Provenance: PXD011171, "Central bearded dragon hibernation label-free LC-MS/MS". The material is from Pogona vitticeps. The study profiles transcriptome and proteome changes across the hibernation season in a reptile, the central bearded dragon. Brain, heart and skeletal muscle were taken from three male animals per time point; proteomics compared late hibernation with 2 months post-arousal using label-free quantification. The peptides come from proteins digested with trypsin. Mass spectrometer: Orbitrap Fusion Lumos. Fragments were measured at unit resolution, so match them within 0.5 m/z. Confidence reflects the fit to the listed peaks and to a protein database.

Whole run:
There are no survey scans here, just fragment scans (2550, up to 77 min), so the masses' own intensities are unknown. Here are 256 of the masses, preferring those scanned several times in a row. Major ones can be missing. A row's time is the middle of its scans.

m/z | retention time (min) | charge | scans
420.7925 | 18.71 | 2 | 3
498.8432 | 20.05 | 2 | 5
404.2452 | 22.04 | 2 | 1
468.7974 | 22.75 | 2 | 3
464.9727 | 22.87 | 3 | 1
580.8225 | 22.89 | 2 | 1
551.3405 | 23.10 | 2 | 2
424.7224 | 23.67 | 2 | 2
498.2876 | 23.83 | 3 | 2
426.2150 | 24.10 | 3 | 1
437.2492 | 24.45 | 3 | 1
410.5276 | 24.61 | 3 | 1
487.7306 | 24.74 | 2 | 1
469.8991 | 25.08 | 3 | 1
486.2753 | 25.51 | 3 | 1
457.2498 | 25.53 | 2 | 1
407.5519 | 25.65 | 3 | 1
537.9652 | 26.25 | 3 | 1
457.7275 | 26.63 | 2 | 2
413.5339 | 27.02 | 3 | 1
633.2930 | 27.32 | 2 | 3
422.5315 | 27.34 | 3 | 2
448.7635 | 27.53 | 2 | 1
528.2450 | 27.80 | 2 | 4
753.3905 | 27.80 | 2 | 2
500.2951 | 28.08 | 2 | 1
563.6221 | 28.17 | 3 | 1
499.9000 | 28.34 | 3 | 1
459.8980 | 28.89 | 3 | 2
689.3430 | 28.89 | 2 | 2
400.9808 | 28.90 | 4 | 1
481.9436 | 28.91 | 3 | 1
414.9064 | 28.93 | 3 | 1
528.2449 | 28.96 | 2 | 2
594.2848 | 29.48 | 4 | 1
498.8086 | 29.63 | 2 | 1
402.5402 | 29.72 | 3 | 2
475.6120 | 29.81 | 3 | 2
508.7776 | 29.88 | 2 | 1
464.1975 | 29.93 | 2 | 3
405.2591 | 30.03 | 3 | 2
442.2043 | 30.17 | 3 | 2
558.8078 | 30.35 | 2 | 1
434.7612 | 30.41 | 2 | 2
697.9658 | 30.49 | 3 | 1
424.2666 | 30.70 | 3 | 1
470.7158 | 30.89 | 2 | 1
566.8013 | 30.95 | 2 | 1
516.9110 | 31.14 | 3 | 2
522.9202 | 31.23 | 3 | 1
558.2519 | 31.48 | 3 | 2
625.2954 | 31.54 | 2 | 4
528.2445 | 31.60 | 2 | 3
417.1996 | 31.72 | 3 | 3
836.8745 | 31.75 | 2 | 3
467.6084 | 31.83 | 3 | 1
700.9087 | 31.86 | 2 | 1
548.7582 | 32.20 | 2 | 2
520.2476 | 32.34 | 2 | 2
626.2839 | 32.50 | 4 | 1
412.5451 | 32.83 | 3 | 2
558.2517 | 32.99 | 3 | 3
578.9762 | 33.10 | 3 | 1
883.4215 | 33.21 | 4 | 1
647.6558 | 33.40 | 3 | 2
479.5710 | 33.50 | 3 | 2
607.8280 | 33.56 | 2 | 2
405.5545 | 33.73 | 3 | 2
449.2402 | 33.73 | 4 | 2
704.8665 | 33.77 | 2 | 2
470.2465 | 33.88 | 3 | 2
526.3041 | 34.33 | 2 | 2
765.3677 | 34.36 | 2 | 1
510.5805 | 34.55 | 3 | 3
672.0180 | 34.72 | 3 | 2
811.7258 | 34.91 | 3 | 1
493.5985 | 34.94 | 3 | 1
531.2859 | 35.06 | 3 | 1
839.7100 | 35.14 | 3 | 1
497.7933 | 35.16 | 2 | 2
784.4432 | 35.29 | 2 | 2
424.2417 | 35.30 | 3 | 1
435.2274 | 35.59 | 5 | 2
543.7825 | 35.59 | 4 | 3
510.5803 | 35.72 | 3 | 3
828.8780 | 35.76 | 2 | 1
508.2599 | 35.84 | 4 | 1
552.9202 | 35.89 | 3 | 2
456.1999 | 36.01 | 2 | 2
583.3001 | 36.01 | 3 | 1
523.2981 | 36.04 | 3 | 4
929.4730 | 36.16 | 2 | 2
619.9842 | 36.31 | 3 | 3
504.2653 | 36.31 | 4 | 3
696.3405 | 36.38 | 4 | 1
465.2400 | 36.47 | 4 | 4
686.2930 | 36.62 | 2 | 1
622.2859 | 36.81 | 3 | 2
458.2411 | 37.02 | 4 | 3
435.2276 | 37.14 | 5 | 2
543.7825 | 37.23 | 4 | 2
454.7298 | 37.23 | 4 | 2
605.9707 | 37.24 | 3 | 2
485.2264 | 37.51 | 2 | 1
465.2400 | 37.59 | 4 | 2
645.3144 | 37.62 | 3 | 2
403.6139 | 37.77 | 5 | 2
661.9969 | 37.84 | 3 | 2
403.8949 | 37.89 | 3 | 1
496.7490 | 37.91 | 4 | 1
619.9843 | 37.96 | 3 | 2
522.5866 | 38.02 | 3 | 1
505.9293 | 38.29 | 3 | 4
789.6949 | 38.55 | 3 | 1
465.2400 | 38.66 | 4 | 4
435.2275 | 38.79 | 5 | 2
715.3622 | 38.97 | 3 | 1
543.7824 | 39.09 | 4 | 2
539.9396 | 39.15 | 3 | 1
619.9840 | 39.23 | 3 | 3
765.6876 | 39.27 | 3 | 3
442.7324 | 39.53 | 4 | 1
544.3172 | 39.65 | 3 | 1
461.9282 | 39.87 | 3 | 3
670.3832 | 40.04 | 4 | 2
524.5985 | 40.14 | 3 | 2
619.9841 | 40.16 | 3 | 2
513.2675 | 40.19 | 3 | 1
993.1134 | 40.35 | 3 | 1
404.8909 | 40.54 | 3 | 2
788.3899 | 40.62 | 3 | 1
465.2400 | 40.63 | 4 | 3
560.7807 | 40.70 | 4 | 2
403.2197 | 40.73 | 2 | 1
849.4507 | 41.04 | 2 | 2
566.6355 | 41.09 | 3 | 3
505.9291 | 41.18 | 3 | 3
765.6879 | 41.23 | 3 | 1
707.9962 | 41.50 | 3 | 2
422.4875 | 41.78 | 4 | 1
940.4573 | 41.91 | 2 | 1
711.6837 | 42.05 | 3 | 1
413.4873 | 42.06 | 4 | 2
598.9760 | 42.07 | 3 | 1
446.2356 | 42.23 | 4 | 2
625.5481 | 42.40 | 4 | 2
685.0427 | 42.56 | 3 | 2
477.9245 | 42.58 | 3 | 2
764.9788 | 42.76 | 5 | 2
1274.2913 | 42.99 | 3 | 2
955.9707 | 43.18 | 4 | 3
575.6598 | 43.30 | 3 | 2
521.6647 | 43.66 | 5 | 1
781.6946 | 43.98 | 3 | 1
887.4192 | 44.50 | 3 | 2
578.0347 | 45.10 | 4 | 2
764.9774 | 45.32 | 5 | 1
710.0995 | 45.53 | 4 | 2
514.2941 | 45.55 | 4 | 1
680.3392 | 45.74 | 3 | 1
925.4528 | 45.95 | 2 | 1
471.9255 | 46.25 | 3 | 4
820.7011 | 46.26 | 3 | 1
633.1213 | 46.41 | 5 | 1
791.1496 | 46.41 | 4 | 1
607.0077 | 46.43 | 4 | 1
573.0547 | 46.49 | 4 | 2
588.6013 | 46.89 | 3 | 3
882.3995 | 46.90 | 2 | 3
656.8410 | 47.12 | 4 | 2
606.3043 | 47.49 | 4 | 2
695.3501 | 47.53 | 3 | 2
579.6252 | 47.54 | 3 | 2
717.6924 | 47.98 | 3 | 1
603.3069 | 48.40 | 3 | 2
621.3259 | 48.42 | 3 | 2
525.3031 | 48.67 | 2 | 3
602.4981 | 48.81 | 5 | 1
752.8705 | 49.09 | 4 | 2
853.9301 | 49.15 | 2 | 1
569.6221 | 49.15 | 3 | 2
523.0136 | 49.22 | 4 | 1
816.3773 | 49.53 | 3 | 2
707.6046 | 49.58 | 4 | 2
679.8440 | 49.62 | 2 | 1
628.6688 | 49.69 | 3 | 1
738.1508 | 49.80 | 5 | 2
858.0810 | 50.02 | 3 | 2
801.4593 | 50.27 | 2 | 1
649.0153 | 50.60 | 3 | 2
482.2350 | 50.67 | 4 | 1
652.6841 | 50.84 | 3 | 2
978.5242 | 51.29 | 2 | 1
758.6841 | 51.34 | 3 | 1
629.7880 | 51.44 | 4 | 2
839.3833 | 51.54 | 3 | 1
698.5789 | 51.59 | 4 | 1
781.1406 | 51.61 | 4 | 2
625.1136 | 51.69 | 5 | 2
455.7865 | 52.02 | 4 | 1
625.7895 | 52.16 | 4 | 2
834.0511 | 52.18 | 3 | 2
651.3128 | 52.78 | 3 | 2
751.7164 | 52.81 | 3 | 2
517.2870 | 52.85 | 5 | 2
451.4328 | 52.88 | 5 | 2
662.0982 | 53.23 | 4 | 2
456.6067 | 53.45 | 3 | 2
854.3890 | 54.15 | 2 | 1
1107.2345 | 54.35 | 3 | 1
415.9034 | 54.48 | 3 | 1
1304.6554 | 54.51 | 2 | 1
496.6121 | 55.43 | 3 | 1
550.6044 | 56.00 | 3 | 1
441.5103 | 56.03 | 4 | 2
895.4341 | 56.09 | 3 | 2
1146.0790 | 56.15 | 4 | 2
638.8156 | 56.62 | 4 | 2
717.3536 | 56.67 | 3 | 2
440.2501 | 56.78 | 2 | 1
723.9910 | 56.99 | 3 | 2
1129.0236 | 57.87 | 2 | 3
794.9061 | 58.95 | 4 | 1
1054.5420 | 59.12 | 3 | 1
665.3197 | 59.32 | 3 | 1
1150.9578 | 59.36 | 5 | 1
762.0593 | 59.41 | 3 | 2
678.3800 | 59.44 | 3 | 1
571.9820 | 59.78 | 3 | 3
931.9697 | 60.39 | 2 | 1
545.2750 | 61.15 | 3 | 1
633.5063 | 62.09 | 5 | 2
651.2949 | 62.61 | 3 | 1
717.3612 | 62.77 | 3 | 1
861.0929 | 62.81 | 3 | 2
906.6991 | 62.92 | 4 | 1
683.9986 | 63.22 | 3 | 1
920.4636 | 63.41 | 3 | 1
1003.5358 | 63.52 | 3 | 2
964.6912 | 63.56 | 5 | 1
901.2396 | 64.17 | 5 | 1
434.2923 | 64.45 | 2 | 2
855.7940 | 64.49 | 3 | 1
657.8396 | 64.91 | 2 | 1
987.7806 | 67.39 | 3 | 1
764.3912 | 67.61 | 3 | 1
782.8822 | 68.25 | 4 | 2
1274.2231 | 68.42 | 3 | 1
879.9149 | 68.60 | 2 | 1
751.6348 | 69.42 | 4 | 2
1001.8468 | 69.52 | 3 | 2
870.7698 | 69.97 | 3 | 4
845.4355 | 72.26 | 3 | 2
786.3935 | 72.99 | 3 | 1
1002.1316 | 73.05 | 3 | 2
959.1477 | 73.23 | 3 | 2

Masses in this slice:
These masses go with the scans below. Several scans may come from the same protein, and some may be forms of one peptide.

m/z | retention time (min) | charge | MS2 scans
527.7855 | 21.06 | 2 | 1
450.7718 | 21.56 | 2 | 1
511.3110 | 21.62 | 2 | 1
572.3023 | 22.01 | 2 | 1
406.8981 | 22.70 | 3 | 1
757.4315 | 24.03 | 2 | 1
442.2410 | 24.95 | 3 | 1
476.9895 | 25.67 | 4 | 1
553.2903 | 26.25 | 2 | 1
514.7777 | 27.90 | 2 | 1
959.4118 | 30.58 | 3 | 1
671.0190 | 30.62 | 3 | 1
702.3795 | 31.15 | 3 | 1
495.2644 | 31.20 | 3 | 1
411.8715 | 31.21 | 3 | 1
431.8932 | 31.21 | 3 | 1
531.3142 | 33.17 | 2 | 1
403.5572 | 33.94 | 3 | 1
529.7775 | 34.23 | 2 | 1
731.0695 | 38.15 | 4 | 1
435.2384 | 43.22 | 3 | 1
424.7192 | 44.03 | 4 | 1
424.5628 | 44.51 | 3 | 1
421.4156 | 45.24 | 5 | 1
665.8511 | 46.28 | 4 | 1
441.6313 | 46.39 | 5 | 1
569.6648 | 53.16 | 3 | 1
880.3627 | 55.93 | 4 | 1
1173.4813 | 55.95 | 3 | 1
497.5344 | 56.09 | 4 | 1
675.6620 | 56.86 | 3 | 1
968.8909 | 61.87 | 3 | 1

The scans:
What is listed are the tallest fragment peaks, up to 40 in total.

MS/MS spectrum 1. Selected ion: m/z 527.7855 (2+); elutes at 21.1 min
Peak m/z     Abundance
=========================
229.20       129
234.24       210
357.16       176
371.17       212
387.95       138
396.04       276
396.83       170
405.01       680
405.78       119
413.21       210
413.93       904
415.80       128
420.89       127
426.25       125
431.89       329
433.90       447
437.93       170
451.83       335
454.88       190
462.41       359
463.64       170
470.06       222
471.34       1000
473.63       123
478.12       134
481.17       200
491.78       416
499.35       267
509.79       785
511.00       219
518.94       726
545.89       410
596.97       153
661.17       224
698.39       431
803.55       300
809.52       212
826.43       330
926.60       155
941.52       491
Rank 1: IDQAQKHSK - very strong, 99%
Assignments: y8(2+) (471.34) | y7(2+) (413.93) | precursor-18(2+) (518.94) | y8 (941.52) | y6 (698.39) | y7 (826.43) | y4 (499.35) | y3 (371.17) | y2 (234.24) | b8(2+) (454.88) | b3 (357.16) | b2 (229.20)

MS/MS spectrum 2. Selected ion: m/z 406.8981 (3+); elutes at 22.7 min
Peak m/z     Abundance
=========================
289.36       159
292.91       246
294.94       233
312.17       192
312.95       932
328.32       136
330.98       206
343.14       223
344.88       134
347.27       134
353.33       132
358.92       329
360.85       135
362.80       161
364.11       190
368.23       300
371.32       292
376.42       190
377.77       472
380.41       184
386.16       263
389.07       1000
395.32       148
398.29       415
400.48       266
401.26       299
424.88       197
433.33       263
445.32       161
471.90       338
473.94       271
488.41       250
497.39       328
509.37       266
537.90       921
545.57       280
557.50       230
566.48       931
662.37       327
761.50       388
Rank 1: SGGAGKVTKSAQK - very strong, 99%
Assignments: y12(2+) (566.48) | y11(2+) (537.90) | y7 (761.50) | y6 (662.37) | precursor-18(3+) (401.26) | y9(2+) (473.94) | y10(2+) (509.37) | y4 (433.33) | b7 or y12-18(2+) (557.50) | b5-18 (312.17) | y8(2+) (445.32) | y3-18 (328.32)

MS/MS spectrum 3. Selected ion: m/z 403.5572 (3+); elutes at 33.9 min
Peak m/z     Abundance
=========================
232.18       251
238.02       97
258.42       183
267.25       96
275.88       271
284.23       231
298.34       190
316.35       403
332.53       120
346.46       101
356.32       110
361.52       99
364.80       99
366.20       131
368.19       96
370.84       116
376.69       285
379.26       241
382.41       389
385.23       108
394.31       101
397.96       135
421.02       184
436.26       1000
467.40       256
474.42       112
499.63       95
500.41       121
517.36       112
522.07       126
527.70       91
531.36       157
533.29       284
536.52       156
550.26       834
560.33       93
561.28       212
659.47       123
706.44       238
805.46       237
Rank 1: M(ox)KKVGVNGFGR - very strong, 99%
Assignments: y4 (436.26) | y5 (550.26) | y5-17 (533.29) | y5(2+) (275.88) | y9(2+) (467.40) | y2 (232.18) | y3 (379.26) | y7 (706.44) | y8 (805.46) | y10(2+) (531.36) | b6 (659.47) | b5 (560.33)

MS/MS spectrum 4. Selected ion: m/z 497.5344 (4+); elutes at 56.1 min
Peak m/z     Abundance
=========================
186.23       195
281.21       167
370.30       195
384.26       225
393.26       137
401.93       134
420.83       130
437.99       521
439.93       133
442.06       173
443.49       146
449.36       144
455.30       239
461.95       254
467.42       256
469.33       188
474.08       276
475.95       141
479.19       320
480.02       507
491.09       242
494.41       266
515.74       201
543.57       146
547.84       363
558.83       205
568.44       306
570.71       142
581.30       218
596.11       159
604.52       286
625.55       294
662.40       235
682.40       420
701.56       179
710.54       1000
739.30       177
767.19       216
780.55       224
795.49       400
Rank 1: AVGKVIPDLNGKLTGMAFR - very strong, 99%
Assignments: y13(2+) (710.54) | y6 (682.40) | y7 (795.49) | y10(2+) (547.84) | b6 (568.44) | y11(2+) (604.52) | y9(2+) (491.09) | b5 (455.30) | b8 (780.55) | y5 (581.30) | y14(2+) (767.19) | y13-18(2+) (701.56) | y3 (393.26)

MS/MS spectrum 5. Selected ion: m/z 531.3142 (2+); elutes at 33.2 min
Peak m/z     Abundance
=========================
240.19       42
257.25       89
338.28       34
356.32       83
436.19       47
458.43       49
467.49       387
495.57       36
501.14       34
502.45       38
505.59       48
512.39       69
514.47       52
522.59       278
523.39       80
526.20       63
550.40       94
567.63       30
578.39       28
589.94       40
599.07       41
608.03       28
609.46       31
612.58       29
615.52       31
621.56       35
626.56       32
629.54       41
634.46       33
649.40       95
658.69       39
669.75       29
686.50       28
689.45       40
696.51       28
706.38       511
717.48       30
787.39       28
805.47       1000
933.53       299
Compared with scan 3, the neutral mass is about 147.04 Da lighter. Shared peaks include scan 3's y4, y5, y7, y8 and y9(2+). Shifted by that mass: that scan's b6 to 512.39 (b5 here).
Rank 1: KKVGVNGFGR - very strong, 99%
Assignments: y8 (805.47) | y7 (706.38) | y9(2+) (467.49) | y9 (933.53) | precursor-18(2+) (522.59) | y6 (649.40) | y5 (550.40) | b2 (257.25) | b3 (356.32) | b5 (512.39) | y4 (436.19) | b2-17 (240.19) | y7-17 (689.45) | b3-18 (338.28) | b6 (626.56) | b6-17 (609.46)

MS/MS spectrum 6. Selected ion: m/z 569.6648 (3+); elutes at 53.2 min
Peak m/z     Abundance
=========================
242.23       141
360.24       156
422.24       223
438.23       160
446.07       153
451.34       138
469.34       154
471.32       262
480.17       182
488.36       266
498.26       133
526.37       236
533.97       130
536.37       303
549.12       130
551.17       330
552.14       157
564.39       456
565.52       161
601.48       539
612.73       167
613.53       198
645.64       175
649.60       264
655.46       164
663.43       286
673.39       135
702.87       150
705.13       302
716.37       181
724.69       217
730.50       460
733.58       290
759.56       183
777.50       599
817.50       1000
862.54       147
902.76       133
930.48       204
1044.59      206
Rank 1: KLPGPAVNLSEIQNVK - very strong, 99%
Assignments: y7 (817.50) | b8 (777.50) | y5 (601.48) | y6 (730.50) | b6 (564.39) | a6 (536.37) | y14(2+) (733.58) | b7 (663.43) | y4 (488.36) | y4-17 (471.32) | y9 (1044.59) | y8 (930.48) | b6+i (565.52) | y3 (360.24) | b9(2+) (446.07) | b2 (242.23)

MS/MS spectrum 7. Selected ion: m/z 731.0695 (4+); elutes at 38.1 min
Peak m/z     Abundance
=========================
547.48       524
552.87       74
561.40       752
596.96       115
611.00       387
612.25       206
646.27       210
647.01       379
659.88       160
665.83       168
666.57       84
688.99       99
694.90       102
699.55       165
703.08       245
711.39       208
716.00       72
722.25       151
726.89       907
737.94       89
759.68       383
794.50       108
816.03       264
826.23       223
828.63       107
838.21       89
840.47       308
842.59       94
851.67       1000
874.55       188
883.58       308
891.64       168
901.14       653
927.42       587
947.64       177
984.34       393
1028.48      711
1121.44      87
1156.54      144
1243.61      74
Rank 1: C(cam)YRC(cam)GETGHVAINC(cam)SKTSEVNC(cam)YR - very strong, 99%
Assignments: y14(2+) (851.67) | precursor-18(4+) (726.89) | b9(2+) (561.40) | y8 (1028.48) | y15(2+) (901.14) | y7 (927.42) | b8 (984.34) | b10(2+) (611.00) | y12(2+) or b13(2+) (759.68) | y16(3+) (647.01) | y6 (840.47) | b15(2+) (883.58) | y13(2+) (816.03) | b12(2+) (703.08) | b6 (826.23) | b11(2+) (646.27) | y5 (711.39) | b15-18(2+) (874.55) | b16(2+) (947.64) | y17(3+) or b17(3+) (665.83) | y18(3+) (699.55) | y9 (1156.54) | y14-18(2+) (842.59) | b19(3+) (737.94) | b9 (1121.44) | y10 (1243.61)

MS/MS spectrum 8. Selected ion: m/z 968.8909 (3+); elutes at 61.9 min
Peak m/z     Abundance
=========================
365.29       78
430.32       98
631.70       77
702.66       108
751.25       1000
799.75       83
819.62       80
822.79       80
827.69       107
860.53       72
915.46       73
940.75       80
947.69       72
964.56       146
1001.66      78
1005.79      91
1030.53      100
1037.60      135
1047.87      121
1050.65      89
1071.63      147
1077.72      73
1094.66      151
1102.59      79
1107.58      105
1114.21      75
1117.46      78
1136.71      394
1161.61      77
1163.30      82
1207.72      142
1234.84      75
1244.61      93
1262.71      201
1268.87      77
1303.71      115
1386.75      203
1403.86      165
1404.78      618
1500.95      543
Rank 1: AAPAGPPSKSVSGPVTPPVAPVLNLVAPVSK - strong, 90%
Assignments: y15(2+) or b17(2+) (751.25) | b16 (1404.78) | y15 (1500.95) | y11 (1136.71) | b16-18 (1386.75) | y14 (1403.86) | y12 (1207.72) | b15 (1303.71) | y14(2+) or b16(2+) (702.66) | y8 (827.69) | b13 (1107.58) | b23-18(2+) (1030.53) | y4 (430.32) | b12 (1050.65) | b18(2+) (799.75) | y24-18(2+) (1163.30) | y9 (940.75)

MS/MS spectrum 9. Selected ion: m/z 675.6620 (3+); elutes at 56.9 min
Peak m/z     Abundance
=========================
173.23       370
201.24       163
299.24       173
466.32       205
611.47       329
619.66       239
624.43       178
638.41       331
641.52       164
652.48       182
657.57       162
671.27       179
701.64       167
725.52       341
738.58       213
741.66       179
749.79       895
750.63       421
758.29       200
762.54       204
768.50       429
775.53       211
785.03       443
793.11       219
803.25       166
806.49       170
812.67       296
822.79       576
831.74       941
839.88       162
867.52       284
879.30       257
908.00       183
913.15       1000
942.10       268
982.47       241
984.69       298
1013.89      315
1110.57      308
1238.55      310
Rank 1: SLYYFIQQDTKGDYQR - very strong, 99%
Assignments: y14(2+) (913.15) | y13(2+) (831.74) | y12(2+) (749.79) | a2 (173.23) | y5 (638.41) | y10 (1238.55) | y9 (1110.57) | y7 (867.52) | y8 (982.47) | y10(2+) (619.66) | y3 (466.32) | b2 (201.24)

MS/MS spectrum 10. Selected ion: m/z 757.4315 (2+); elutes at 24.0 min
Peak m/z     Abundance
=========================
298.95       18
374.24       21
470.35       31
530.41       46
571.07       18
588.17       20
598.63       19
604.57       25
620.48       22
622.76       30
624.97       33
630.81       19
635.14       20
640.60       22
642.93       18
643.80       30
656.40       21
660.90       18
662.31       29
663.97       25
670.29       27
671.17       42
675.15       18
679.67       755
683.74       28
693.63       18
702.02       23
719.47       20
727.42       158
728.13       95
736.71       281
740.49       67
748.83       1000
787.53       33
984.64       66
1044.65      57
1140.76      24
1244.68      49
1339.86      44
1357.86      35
Rank 1: none found

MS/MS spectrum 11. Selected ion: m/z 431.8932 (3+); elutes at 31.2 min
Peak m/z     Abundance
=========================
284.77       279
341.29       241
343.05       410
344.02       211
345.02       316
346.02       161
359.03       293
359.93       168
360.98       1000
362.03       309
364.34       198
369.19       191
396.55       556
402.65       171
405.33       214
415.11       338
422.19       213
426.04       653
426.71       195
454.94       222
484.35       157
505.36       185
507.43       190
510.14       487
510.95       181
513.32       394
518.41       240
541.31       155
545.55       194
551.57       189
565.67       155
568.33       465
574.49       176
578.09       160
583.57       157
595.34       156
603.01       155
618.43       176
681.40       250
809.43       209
Rank 1: QEQVQLHQQR - very strong, 99%
Assignments: precursor-18(3+) (426.04) | y4 (568.33) | y4(2+) (284.77) | y5 (681.40) | y5(2+) (341.29) | y7(2+) (454.94) | y6(2+) (405.33) | y6 (809.43) | b3-17 (369.19) | y9(2+) (583.57)

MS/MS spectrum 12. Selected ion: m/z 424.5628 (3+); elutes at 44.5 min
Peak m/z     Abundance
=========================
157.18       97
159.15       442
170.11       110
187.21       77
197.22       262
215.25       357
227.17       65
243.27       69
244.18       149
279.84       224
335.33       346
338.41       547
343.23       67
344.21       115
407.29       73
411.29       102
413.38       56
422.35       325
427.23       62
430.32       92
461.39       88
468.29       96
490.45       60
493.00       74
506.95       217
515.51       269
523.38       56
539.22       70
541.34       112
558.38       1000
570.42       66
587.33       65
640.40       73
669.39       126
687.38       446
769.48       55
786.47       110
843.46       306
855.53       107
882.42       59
Rank 1: EIWGVEPSRAK - very strong, 99%
Assignments: y5 (558.38) | y6 (687.38) | immonium W (159.15) | a2 (215.25) | y6-18(2+) (335.33) | y8(2+) (422.35) | y8 (843.46) | y9(2+) (515.51) | y5(2+) (279.84) | y6-18 (669.39) | y6(2+) or y9(3+) (344.21) | y5-17 (541.34) | y7 (786.47) | b3-18 (411.29) | b4-18 (468.29) | y4 (461.39) | b2 (243.27) | y8-18(2+) (413.38) | y7-17 (769.48)

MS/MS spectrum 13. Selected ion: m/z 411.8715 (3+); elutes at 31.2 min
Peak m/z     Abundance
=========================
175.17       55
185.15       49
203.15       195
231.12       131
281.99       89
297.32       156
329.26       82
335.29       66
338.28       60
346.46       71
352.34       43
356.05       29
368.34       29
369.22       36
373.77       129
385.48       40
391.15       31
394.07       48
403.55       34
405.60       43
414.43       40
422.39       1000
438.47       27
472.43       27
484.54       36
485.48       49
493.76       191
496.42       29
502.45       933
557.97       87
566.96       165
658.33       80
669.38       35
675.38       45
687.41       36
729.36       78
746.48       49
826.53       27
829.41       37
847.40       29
Rank 1: MVDVGGQRSER - strong, 95%
Assignments: b8(2+) (422.39) | y9(2+) (502.45) | a2 (203.15) | b2 (231.12) | y5-18(2+) or y9-18(3+) (329.26) | y5-17 (658.33) | y5(2+) (338.28) | y1 (175.17) | y5 (675.38) | b7 (687.41) | b7-18 (669.38) | y3 (391.15)

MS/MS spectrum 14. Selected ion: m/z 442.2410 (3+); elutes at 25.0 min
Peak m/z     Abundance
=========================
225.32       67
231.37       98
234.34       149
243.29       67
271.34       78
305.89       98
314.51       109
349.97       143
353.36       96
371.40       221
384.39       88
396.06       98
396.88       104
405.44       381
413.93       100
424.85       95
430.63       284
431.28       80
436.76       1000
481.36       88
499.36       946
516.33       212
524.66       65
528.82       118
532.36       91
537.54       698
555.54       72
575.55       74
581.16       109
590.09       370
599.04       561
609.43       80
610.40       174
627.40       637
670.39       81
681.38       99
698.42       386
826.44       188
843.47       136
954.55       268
Against scan 1, this peptide measures about 270.14 Da heavier. The peaks in common include scan 1's y2 and y3. Shifted by that mass, divided by the ion's charge: that scan's b8(2+) to 590.09 (b10(2+) here).
Rank 1: NRIDQAQKHSK - very strong, 99%
Assignments: y4 or b4 (499.36) | b9-18(2+) (537.54) | y5 or b5 (627.40) | y6 or b6 (698.42) | b10(2+) (590.09) | b8 (954.55) | y3 (371.40) | b7 or y7 (826.44) | y5-17 or b5-17 (610.40) | y2 (234.34) | y6(2+) or b6(2+) (349.97) | y7(2+) or b7(2+) (413.93) | y6-17 or b6-17 (681.38) | b4-18 or y4-18 (481.36) | b3 (384.39) | b2 (271.34) | a2 (243.29)

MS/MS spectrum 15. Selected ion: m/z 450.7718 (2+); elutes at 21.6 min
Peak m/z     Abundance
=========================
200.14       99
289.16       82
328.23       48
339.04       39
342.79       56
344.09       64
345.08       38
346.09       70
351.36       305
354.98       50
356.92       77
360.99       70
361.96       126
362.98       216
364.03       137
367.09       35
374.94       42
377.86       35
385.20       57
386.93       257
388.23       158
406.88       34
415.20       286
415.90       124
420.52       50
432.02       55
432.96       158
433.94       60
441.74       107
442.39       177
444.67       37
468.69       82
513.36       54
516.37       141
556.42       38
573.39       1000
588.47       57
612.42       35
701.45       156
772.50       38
Rank 1: AGAKGKVGGR - very strong, 99%
Assignments: y6 (573.39) | y7(2+) (351.36) | y9(2+) (415.20) | y8(2+) (386.93) | y4 (388.23) | y7 (701.45) | y5 (516.37) | precursor-18(2+) (441.74) | b3 (200.14) | y3 (289.16) | b5 (385.20) | b6 (513.36) | b4 (328.23) | y8 (772.50) | y6-17 (556.42) | b7 (612.42)

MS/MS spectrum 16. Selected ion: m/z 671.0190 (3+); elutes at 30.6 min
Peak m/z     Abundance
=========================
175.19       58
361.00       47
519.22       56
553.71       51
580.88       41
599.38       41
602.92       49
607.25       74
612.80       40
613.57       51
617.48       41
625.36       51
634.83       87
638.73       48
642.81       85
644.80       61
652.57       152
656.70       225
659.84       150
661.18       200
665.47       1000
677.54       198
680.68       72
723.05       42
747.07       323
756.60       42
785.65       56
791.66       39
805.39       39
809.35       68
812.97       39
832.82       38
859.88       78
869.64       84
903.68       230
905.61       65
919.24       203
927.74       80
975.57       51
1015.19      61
Rank 1: STSSRPTSQSPSRHIQVR - strong, 90%
Assignments: precursor-18(3+) (665.47) | y13(2+) (747.07) | b17(2+) (919.24) | y5 (652.57) | b16(2+) (869.64) | b13(2+) (680.68) | y1 (175.19) | b5 (519.22) | y8-17 (975.57) | b6-17 (599.38) | b15(2+) (805.39)

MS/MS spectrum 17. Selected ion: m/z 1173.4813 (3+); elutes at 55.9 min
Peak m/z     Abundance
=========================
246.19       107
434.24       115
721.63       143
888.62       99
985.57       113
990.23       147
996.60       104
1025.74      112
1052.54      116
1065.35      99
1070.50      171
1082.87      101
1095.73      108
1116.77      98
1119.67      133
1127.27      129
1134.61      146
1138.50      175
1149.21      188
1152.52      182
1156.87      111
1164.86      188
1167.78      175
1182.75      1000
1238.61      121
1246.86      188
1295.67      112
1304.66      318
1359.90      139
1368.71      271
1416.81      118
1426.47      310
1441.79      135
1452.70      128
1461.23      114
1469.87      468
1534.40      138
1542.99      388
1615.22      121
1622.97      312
Rank 1: C(cam)LC(cam)FSDENEPQC(cam)C(cam)MMDNWRPC(cam)QPLKSR - strong, 90%
Assignments: y18(2+) (1182.75) | y23(2+) (1469.87) | y24(2+) (1542.99) | y25(2+) (1622.97) | y22(2+) (1426.47) | y21(2+) (1368.71) | y19(2+) (1246.86) | precursor-18(3+) (1167.78) | b9-17 (1138.50) | y15(2+) (990.23) | y11(2+) (721.63) | y11 (1441.79) | b3 (434.24) | y8 (985.57) | a2 (246.19) | y25(3+) (1082.87) | y7 (888.62)

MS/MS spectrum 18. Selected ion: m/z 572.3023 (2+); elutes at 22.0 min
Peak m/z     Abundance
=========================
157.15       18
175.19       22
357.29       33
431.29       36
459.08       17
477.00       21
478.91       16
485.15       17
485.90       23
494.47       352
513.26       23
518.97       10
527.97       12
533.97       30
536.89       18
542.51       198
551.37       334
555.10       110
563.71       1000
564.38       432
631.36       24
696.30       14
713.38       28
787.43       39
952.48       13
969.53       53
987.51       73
Rank 1: RAERAEQQR - very strong, 99%
Assignments: precursor-18(2+) (563.71) | y8(2+) (494.47) | y8 (987.51) | y6 (787.43) | y3 (431.29) | b3 (357.29) | b6 (713.38) | y5 (631.36) | b4 (513.26) | y1 (175.19) | y1-18 (157.15) | b8-17 (952.48)

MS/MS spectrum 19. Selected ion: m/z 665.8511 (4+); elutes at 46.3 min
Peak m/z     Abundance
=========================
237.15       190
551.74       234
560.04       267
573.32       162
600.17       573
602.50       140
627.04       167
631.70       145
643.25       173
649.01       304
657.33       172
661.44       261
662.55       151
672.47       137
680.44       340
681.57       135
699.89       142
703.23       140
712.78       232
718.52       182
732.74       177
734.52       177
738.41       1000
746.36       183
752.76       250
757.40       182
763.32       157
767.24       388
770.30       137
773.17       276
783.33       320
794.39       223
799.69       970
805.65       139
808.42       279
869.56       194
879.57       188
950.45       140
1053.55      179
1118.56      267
Rank 1: YTPSPTAAGPKFVPKPAAAGAPSSFSR - strong, 90%
Assignments: y23(3+) (738.41) | y25(3+) (799.69) | y24(3+) (767.24) | y6 (680.44) | y8 (808.42) | y12(2+) (560.04) | y12 (1118.56) | a2 (237.15) | y9 (879.57) | b7 (718.52) | b11-18 (1053.55) | y7-17 (734.52) | y10 (950.45) | y14(2+) or y21(3+) (672.47) | y6+i (681.57)

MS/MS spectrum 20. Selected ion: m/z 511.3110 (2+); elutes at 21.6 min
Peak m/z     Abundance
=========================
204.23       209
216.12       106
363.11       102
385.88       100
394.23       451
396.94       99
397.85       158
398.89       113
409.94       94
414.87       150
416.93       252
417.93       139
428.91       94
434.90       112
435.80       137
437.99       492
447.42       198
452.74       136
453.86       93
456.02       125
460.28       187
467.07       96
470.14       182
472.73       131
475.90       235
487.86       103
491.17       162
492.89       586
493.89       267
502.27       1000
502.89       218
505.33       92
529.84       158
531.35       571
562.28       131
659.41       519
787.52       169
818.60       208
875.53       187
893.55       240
Rank 1: not identified

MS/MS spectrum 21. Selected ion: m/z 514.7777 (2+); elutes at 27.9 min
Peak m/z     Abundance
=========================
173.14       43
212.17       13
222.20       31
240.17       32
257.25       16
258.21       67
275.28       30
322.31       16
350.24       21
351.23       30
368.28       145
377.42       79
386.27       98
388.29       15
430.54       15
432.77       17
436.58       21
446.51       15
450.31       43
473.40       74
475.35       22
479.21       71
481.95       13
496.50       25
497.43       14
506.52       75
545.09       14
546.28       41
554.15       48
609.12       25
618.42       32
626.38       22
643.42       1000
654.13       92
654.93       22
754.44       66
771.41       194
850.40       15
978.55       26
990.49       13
Rank 1: (ac)-SKQPASNVR - very strong, 99%
Assignments: y6 (643.42) | y7 (771.41) | b3-18 (368.28) | b3 (386.27) | b2 (258.21) | y7-17 (754.44) | y8(2+) (450.31) | y5 (546.28) | b2-18 (240.17) | y4 (475.35) | y6-17 (626.38) | y3 (388.29)

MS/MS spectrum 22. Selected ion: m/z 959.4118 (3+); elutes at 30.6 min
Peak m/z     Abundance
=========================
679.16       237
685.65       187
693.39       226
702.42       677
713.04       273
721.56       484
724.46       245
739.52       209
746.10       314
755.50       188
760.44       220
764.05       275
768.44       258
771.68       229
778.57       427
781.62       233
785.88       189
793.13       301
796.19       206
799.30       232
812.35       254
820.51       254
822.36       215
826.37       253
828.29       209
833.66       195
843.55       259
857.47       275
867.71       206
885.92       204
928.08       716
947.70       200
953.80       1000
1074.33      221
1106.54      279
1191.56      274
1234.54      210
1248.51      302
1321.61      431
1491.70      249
Rank 1: SSESGRQESGGEGHGLSQSC(cam)EQNAGGQR - strong, 90%
Assignments: precursor-18(3+) (953.80) | b15(2+) (721.56) | y12 (1321.61) | b16(2+) (778.57) | y14(2+) (746.10) | b13 (1248.51) | y10 (1106.54) | b12 (1191.56) | b15-18(2+) (713.04) | y16(2+) (843.55) | y14 (1491.70) | b14(2+) (693.39) | b21(2+) (1074.33) | y11 (1234.54) | b18(2+) (885.92)

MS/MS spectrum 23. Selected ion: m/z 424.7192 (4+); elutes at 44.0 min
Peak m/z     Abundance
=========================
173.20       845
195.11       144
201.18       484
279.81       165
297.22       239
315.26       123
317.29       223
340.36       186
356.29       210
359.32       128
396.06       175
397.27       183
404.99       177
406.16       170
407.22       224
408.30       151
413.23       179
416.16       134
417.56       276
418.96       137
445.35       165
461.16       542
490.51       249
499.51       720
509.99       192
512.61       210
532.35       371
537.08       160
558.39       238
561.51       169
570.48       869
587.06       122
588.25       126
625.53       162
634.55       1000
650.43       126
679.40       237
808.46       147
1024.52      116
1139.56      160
Rank 1: SLDIKDSEEFSKAAR - very strong, 99%
Assignments: y11(2+) (634.55) | y10(2+) (570.48) | a2 (173.20) | y13(3+) (499.51) | y12(3+) (461.16) | b2 (201.18) | y5 (532.35) | y6 (679.40) | y3 (317.29) | y9(2+) (512.61) | y6(2+) (340.36) | y7(2+) (404.99) | y10-18(2+) (561.51) | y4 (445.35) | y11-18(2+) (625.53) | y14(3+) (537.08) | y10 (1139.56) | y7 (808.46) | y9 (1024.52)

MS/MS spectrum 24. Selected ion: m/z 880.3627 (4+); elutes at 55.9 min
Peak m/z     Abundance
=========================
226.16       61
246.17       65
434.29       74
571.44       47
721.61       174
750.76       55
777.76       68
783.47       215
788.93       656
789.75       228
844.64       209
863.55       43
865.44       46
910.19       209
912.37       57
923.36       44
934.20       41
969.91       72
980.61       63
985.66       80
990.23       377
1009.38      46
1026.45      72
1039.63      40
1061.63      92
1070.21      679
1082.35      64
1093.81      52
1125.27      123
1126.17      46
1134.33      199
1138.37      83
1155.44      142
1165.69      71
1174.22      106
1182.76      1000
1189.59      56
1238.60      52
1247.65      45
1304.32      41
Same neutral mass as scan 17, in a different charge state and at about the same time. Shared peaks include scan 17's b3, y8, y11(2+), y15(2+) and y18(2+).
Rank 1: C(cam)LC(cam)FSDENEPQC(cam)C(cam)MMDNWRPC(cam)QPLKSR - very strong, 99%
Assignments: y18(2+) (1182.76) | y16(2+) (1070.21) | y18(3+) (788.93) | y15(2+) (990.23) | b6 (783.47) | y14(2+) (910.19) | y13(2+) (844.64) | y17(2+) (1134.33) | y11(2+) (721.61) | b9 (1155.44) | y17-18(2+) (1125.27) | b9-17 (1138.37) | y8 (985.66) | b3 (434.29) | b8 (1026.45) | a2 (246.17) | b7 (912.37) | b18(2+) (1189.59) | y9(2+) (571.44) | b8-17 (1009.38) | y20(2+) (1304.32) | b16(2+) (1039.63)

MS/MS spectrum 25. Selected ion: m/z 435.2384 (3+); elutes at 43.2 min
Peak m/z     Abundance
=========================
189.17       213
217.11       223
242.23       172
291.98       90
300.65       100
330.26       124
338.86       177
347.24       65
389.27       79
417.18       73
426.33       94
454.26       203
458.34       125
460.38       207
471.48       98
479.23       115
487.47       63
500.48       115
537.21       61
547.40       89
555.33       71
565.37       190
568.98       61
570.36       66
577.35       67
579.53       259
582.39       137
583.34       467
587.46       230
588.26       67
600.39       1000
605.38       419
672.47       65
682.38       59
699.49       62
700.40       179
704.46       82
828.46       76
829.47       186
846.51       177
Rank 1: SELKFVPRAEQ - very strong, 99%
Assignments: y5 (600.39) | y5-17 (583.34) | b5 (605.38) | b10(2+) (579.53) | b2 (217.11) | a2 (189.17) | y7-17 (829.47) | y7 (846.51) | y5-18 (582.39) | b4 (458.34) | b3 (330.26) | y5(2+) (300.65) | b6 (704.46) | y7-18 (828.46) | b10-18(2+) (570.36) | y3 (347.24) | y6 (699.49) | y6-17 (682.38)

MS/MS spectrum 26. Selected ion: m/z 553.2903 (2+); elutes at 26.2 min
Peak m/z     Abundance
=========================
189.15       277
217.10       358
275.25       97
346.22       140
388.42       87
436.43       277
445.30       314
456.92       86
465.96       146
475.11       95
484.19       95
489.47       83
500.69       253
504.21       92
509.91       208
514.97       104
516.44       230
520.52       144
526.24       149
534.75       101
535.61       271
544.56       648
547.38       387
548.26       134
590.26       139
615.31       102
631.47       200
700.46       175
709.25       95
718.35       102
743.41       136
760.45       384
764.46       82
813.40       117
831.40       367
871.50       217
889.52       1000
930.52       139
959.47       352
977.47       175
Rank 1: SEEEDKLKK - very strong, 99%
Assignments: y7 (889.52) | precursor-18(2+) (544.56) | y6 (760.45) | b7 (831.40) | b2 (217.10) | b8 (959.47) | y7(2+) (445.30) | a2 (189.15) | y4 (516.44) | y7-18 (871.50) | y8(2+) (509.91) | y5 (631.47) | b3 (346.22) | b5 (590.26) | y6-17 (743.41) | b7-18 (813.40) | b6 (718.35) | y2 (275.25) | b4 (475.11) | y3 (388.42)

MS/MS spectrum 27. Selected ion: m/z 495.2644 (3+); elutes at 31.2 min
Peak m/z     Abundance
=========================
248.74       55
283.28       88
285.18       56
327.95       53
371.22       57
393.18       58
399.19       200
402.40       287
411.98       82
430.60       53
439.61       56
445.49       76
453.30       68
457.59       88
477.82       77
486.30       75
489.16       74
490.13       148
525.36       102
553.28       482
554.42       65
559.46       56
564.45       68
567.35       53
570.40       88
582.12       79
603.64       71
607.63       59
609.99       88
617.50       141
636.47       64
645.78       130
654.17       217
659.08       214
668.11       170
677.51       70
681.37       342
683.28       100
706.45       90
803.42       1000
Rank 1: GRNAPGKPVREATM - very strong, 99%
Assignments: y7 (803.42) | b6 (553.28) | b7 (681.37) | y7(2+) (402.40) | b13-18(2+) (659.08) | b4 (399.19) | b13(2+) (668.11) | b12(2+) (617.50) | y6 (706.45) | b12(3+) (411.98) | b6+i (554.42) | a4 (371.22) | b5(2+) (248.74)

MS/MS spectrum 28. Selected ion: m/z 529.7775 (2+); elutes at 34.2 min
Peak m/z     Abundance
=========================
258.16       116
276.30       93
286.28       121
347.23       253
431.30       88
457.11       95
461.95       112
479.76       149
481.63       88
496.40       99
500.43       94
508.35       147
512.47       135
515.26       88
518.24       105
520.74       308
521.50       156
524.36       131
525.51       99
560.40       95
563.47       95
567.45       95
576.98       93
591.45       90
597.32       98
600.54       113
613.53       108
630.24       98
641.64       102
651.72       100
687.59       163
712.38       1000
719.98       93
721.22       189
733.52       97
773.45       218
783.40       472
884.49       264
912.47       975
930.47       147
Rank 1: (ac)-SRPLTDAEK - very strong, 99%
Assignments: b6 (712.38) | b8 (912.47) | b7 (783.40) | precursor-18(2+) (520.74) | a8 (884.49) | y3 (347.23) | y7 (773.45) | b2 (286.28) | a2 or y2-18 (258.16) | b4 (496.40) | b5 (597.32) | y2 (276.30)

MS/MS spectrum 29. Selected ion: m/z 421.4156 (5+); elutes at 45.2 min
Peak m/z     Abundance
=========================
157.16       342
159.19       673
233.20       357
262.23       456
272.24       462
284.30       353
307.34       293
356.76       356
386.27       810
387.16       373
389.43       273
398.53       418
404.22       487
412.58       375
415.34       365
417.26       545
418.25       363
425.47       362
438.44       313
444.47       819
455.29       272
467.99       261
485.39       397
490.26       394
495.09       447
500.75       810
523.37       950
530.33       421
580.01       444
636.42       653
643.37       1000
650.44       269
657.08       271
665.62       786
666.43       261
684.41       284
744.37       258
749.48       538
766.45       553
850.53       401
Rank 1: TKPYPWGDGNHTLLHNPR - very strong, 99%
Assignments: y4 (523.37) | y12(3+) (444.47) | y3 (386.27) | immonium W (159.19) | y5 (636.42) | y6 (749.48) | y2 (272.24) | y10(2+) (580.01) | y7 (850.53) | b4 or b13(3+) (490.26) | y1-18 (157.16) | y12-18(2+) (657.08)

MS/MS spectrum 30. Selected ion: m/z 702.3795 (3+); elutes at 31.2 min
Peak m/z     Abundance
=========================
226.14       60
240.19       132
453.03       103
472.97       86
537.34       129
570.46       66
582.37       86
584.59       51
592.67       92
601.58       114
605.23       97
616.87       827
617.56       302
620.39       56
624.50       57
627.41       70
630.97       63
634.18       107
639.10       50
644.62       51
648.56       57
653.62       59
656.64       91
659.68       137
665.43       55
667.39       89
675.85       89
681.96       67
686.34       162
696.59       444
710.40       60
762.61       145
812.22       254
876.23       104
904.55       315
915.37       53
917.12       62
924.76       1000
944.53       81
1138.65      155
Rank 1: EKPQVQEKPHPAAQPPAPR - very strong, 99%
Assignments: y17(2+) (924.76) | y17(3+) (616.87) | precursor-18(3+) (696.59) | y9 (904.55) | y15(2+) (812.22) | y11 (1138.65) | y14(2+) (762.61) | y18(3+) (659.68) | b2-18 (240.19) | y5 (537.34) | b10(2+) (601.58) | y12(2+) (634.18) | y16(2+) (876.23) | y9(2+) (453.03) | b5 (582.37) | b6 (710.40) | y6 (665.43) | y16(3+) (584.59) | b18(3+) (644.62)

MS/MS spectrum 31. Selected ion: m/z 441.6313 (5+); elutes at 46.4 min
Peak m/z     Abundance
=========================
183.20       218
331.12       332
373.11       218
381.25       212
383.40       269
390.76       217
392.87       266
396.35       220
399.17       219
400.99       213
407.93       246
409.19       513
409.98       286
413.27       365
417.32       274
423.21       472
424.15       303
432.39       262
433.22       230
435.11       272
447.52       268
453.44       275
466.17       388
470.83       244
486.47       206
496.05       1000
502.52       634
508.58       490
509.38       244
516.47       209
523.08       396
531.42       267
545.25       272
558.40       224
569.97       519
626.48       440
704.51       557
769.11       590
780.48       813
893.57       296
Rank 1: VFGAHKDC(cam)EVAPLSNIYKR - strong, 90%
Assignments: y8(2+) (496.05) | y6 (780.48) | b9(2+) (523.08) | y3 (466.17) | y7 (893.57) | y7(2+) (447.52) | y9(2+) (531.42) | y6(2+) (390.76)

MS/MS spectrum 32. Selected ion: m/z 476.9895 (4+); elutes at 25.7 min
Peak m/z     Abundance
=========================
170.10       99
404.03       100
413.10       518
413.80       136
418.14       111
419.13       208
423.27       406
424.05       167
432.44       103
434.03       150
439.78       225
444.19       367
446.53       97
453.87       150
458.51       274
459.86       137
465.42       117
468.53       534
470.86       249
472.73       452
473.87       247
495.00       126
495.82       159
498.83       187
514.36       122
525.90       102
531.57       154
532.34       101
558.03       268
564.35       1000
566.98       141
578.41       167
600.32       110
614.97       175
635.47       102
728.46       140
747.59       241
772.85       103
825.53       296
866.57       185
Rank 1: GGTPVSHHHEPVHEEKK - very strong, 99%
Assignments: y14(3+) (564.35) | precursor-18(4+) (472.73) | b13(3+) (458.51) | y12(2+) (747.59) | y7 (866.57) | y7(2+) (434.03) | y9(2+) (566.98) | y10(2+) (635.47)

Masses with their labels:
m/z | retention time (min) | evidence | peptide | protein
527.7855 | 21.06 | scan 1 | IDQAQKHSK | TNNT3
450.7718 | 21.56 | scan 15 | AGAKGKVGGR | TNNT3
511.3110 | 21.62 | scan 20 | unassigned | -
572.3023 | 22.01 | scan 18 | RAERAEQQR | TNNT3
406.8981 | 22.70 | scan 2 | SGGAGKVTKSAQK | EEF1A2
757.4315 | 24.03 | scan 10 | unassigned | -
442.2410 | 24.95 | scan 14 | NRIDQAQKHSK | TNNT3
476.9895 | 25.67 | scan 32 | GGTPVSHHHEPVHEEKK | JPH2
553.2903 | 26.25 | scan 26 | SEEEDKLKK | L-lactate dehydrogenase (A0A6J0V0Z8)
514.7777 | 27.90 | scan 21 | (ac)-SKQPASNVR | SMPX
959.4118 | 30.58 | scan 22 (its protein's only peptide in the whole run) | SSESGRQESGGEGHGLSQSC(cam)EQNAGGQR | LIMD1 (rests on one peptide)
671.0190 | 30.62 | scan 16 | STSSRPTSQSPSRHIQVR | JPH2
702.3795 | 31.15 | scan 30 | EKPQVQEKPHPAAQPPAPR | ZYX
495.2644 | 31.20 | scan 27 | GRNAPGKPVREATM | DMD
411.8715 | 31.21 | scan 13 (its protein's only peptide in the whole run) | MVDVGGQRSER | GNA13 (rests on one peptide)
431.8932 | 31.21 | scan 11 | QEQVQLHQQR | DMD
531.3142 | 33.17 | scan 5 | KKVGVNGFGR | GAPDH
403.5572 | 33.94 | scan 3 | M(ox)KKVGVNGFGR | GAPDH
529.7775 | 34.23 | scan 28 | (ac)-SRPLTDAEK | PYGM
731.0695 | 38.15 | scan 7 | C(cam)YRC(cam)GETGHVAINC(cam)SKTSEVNC(cam)YR | CNBP
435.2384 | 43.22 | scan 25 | SELKFVPRAEQ | SMPX
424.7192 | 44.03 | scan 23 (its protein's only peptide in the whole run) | SLDIKDSEEFSKAAR | FSD1L (rests on one peptide)
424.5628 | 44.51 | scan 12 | EIWGVEPSRAK | PYGM
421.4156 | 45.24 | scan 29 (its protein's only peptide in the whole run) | TKPYPWGDGNHTLLHNPR | COX6A2 (rests on one peptide)
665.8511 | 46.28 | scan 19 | YTPSPTAAGPKFVPKPAAAGAPSSFSR | ZYX
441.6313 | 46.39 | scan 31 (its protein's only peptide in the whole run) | VFGAHKDC(cam)EVAPLSNIYKR | TRIM54 (rests on one peptide)
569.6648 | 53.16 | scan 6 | KLPGPAVNLSEIQNVK | SMPX
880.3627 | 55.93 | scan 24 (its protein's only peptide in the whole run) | C(cam)LC(cam)FSDENEPQC(cam)C(cam)MMDNWRPC(cam)QPLKSR | Carbonic anhydrase (A0A6J0UUZ8) (rests on one peptide)
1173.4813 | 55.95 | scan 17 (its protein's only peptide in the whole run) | C(cam)LC(cam)FSDENEPQC(cam)C(cam)MMDNWRPC(cam)QPLKSR | Carbonic anhydrase (A0A6J0UUZ8) (rests on one peptide)
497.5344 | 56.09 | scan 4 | AVGKVIPDLNGKLTGMAFR | GAPDH
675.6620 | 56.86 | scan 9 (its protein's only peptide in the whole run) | SLYYFIQQDTKGDYQR | ANXA2 (rests on one peptide)
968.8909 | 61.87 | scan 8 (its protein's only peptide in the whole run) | AAPAGPPSKSVSGPVTPPVAPVLNLVAPVSK | NACA (rests on one peptide)

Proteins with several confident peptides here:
- Scans 1, 14, 15 and 18: 4 peptides of Troponin T, fast skeletal muscle (TNNT3, A0ABM5FL80). These scans cover residues 83-91, 216-226 and 228-237 of its 239 residues.
- Scans 3, 4 and 5: 3 peptides of Glyceraldehyde-3-phosphate dehydrogenase (GAPDH, A0A6J0UNX2). These scans cover residues 1-11 and 214-232 of its 333 residues.
- Scans 6, 21 and 25: 3 peptides of Small muscular protein (SMPX, A0A6J0TBH1). These scans cover residues 2-10 and 60-86 of its 86 residues.
- Scans 11 and 27: 2 peptides of Dystrophin (DMD, A0ABM5FY71). These scans cover residues 285-294 and 3705-3718 of its 3718 residues.
- Scans 12 and 28: 2 peptides of Alpha-1,4 glucan phosphorylase (PYGM, A0A6J0UG01). These scans cover residues 2-10 and 824-834 of its 843 residues.
- Scans 16 and 32: 2 peptides of Junctophilin (JPH2, A0A6J0SFH7). These scans cover residues 540-557 and 635-651 of its 745 residues.
- Scans 19 and 30: 2 peptides of Zyxin (ZYX, A0A6J0VI19). These scans cover residues 275-301 and 331-349 of its 594 residues.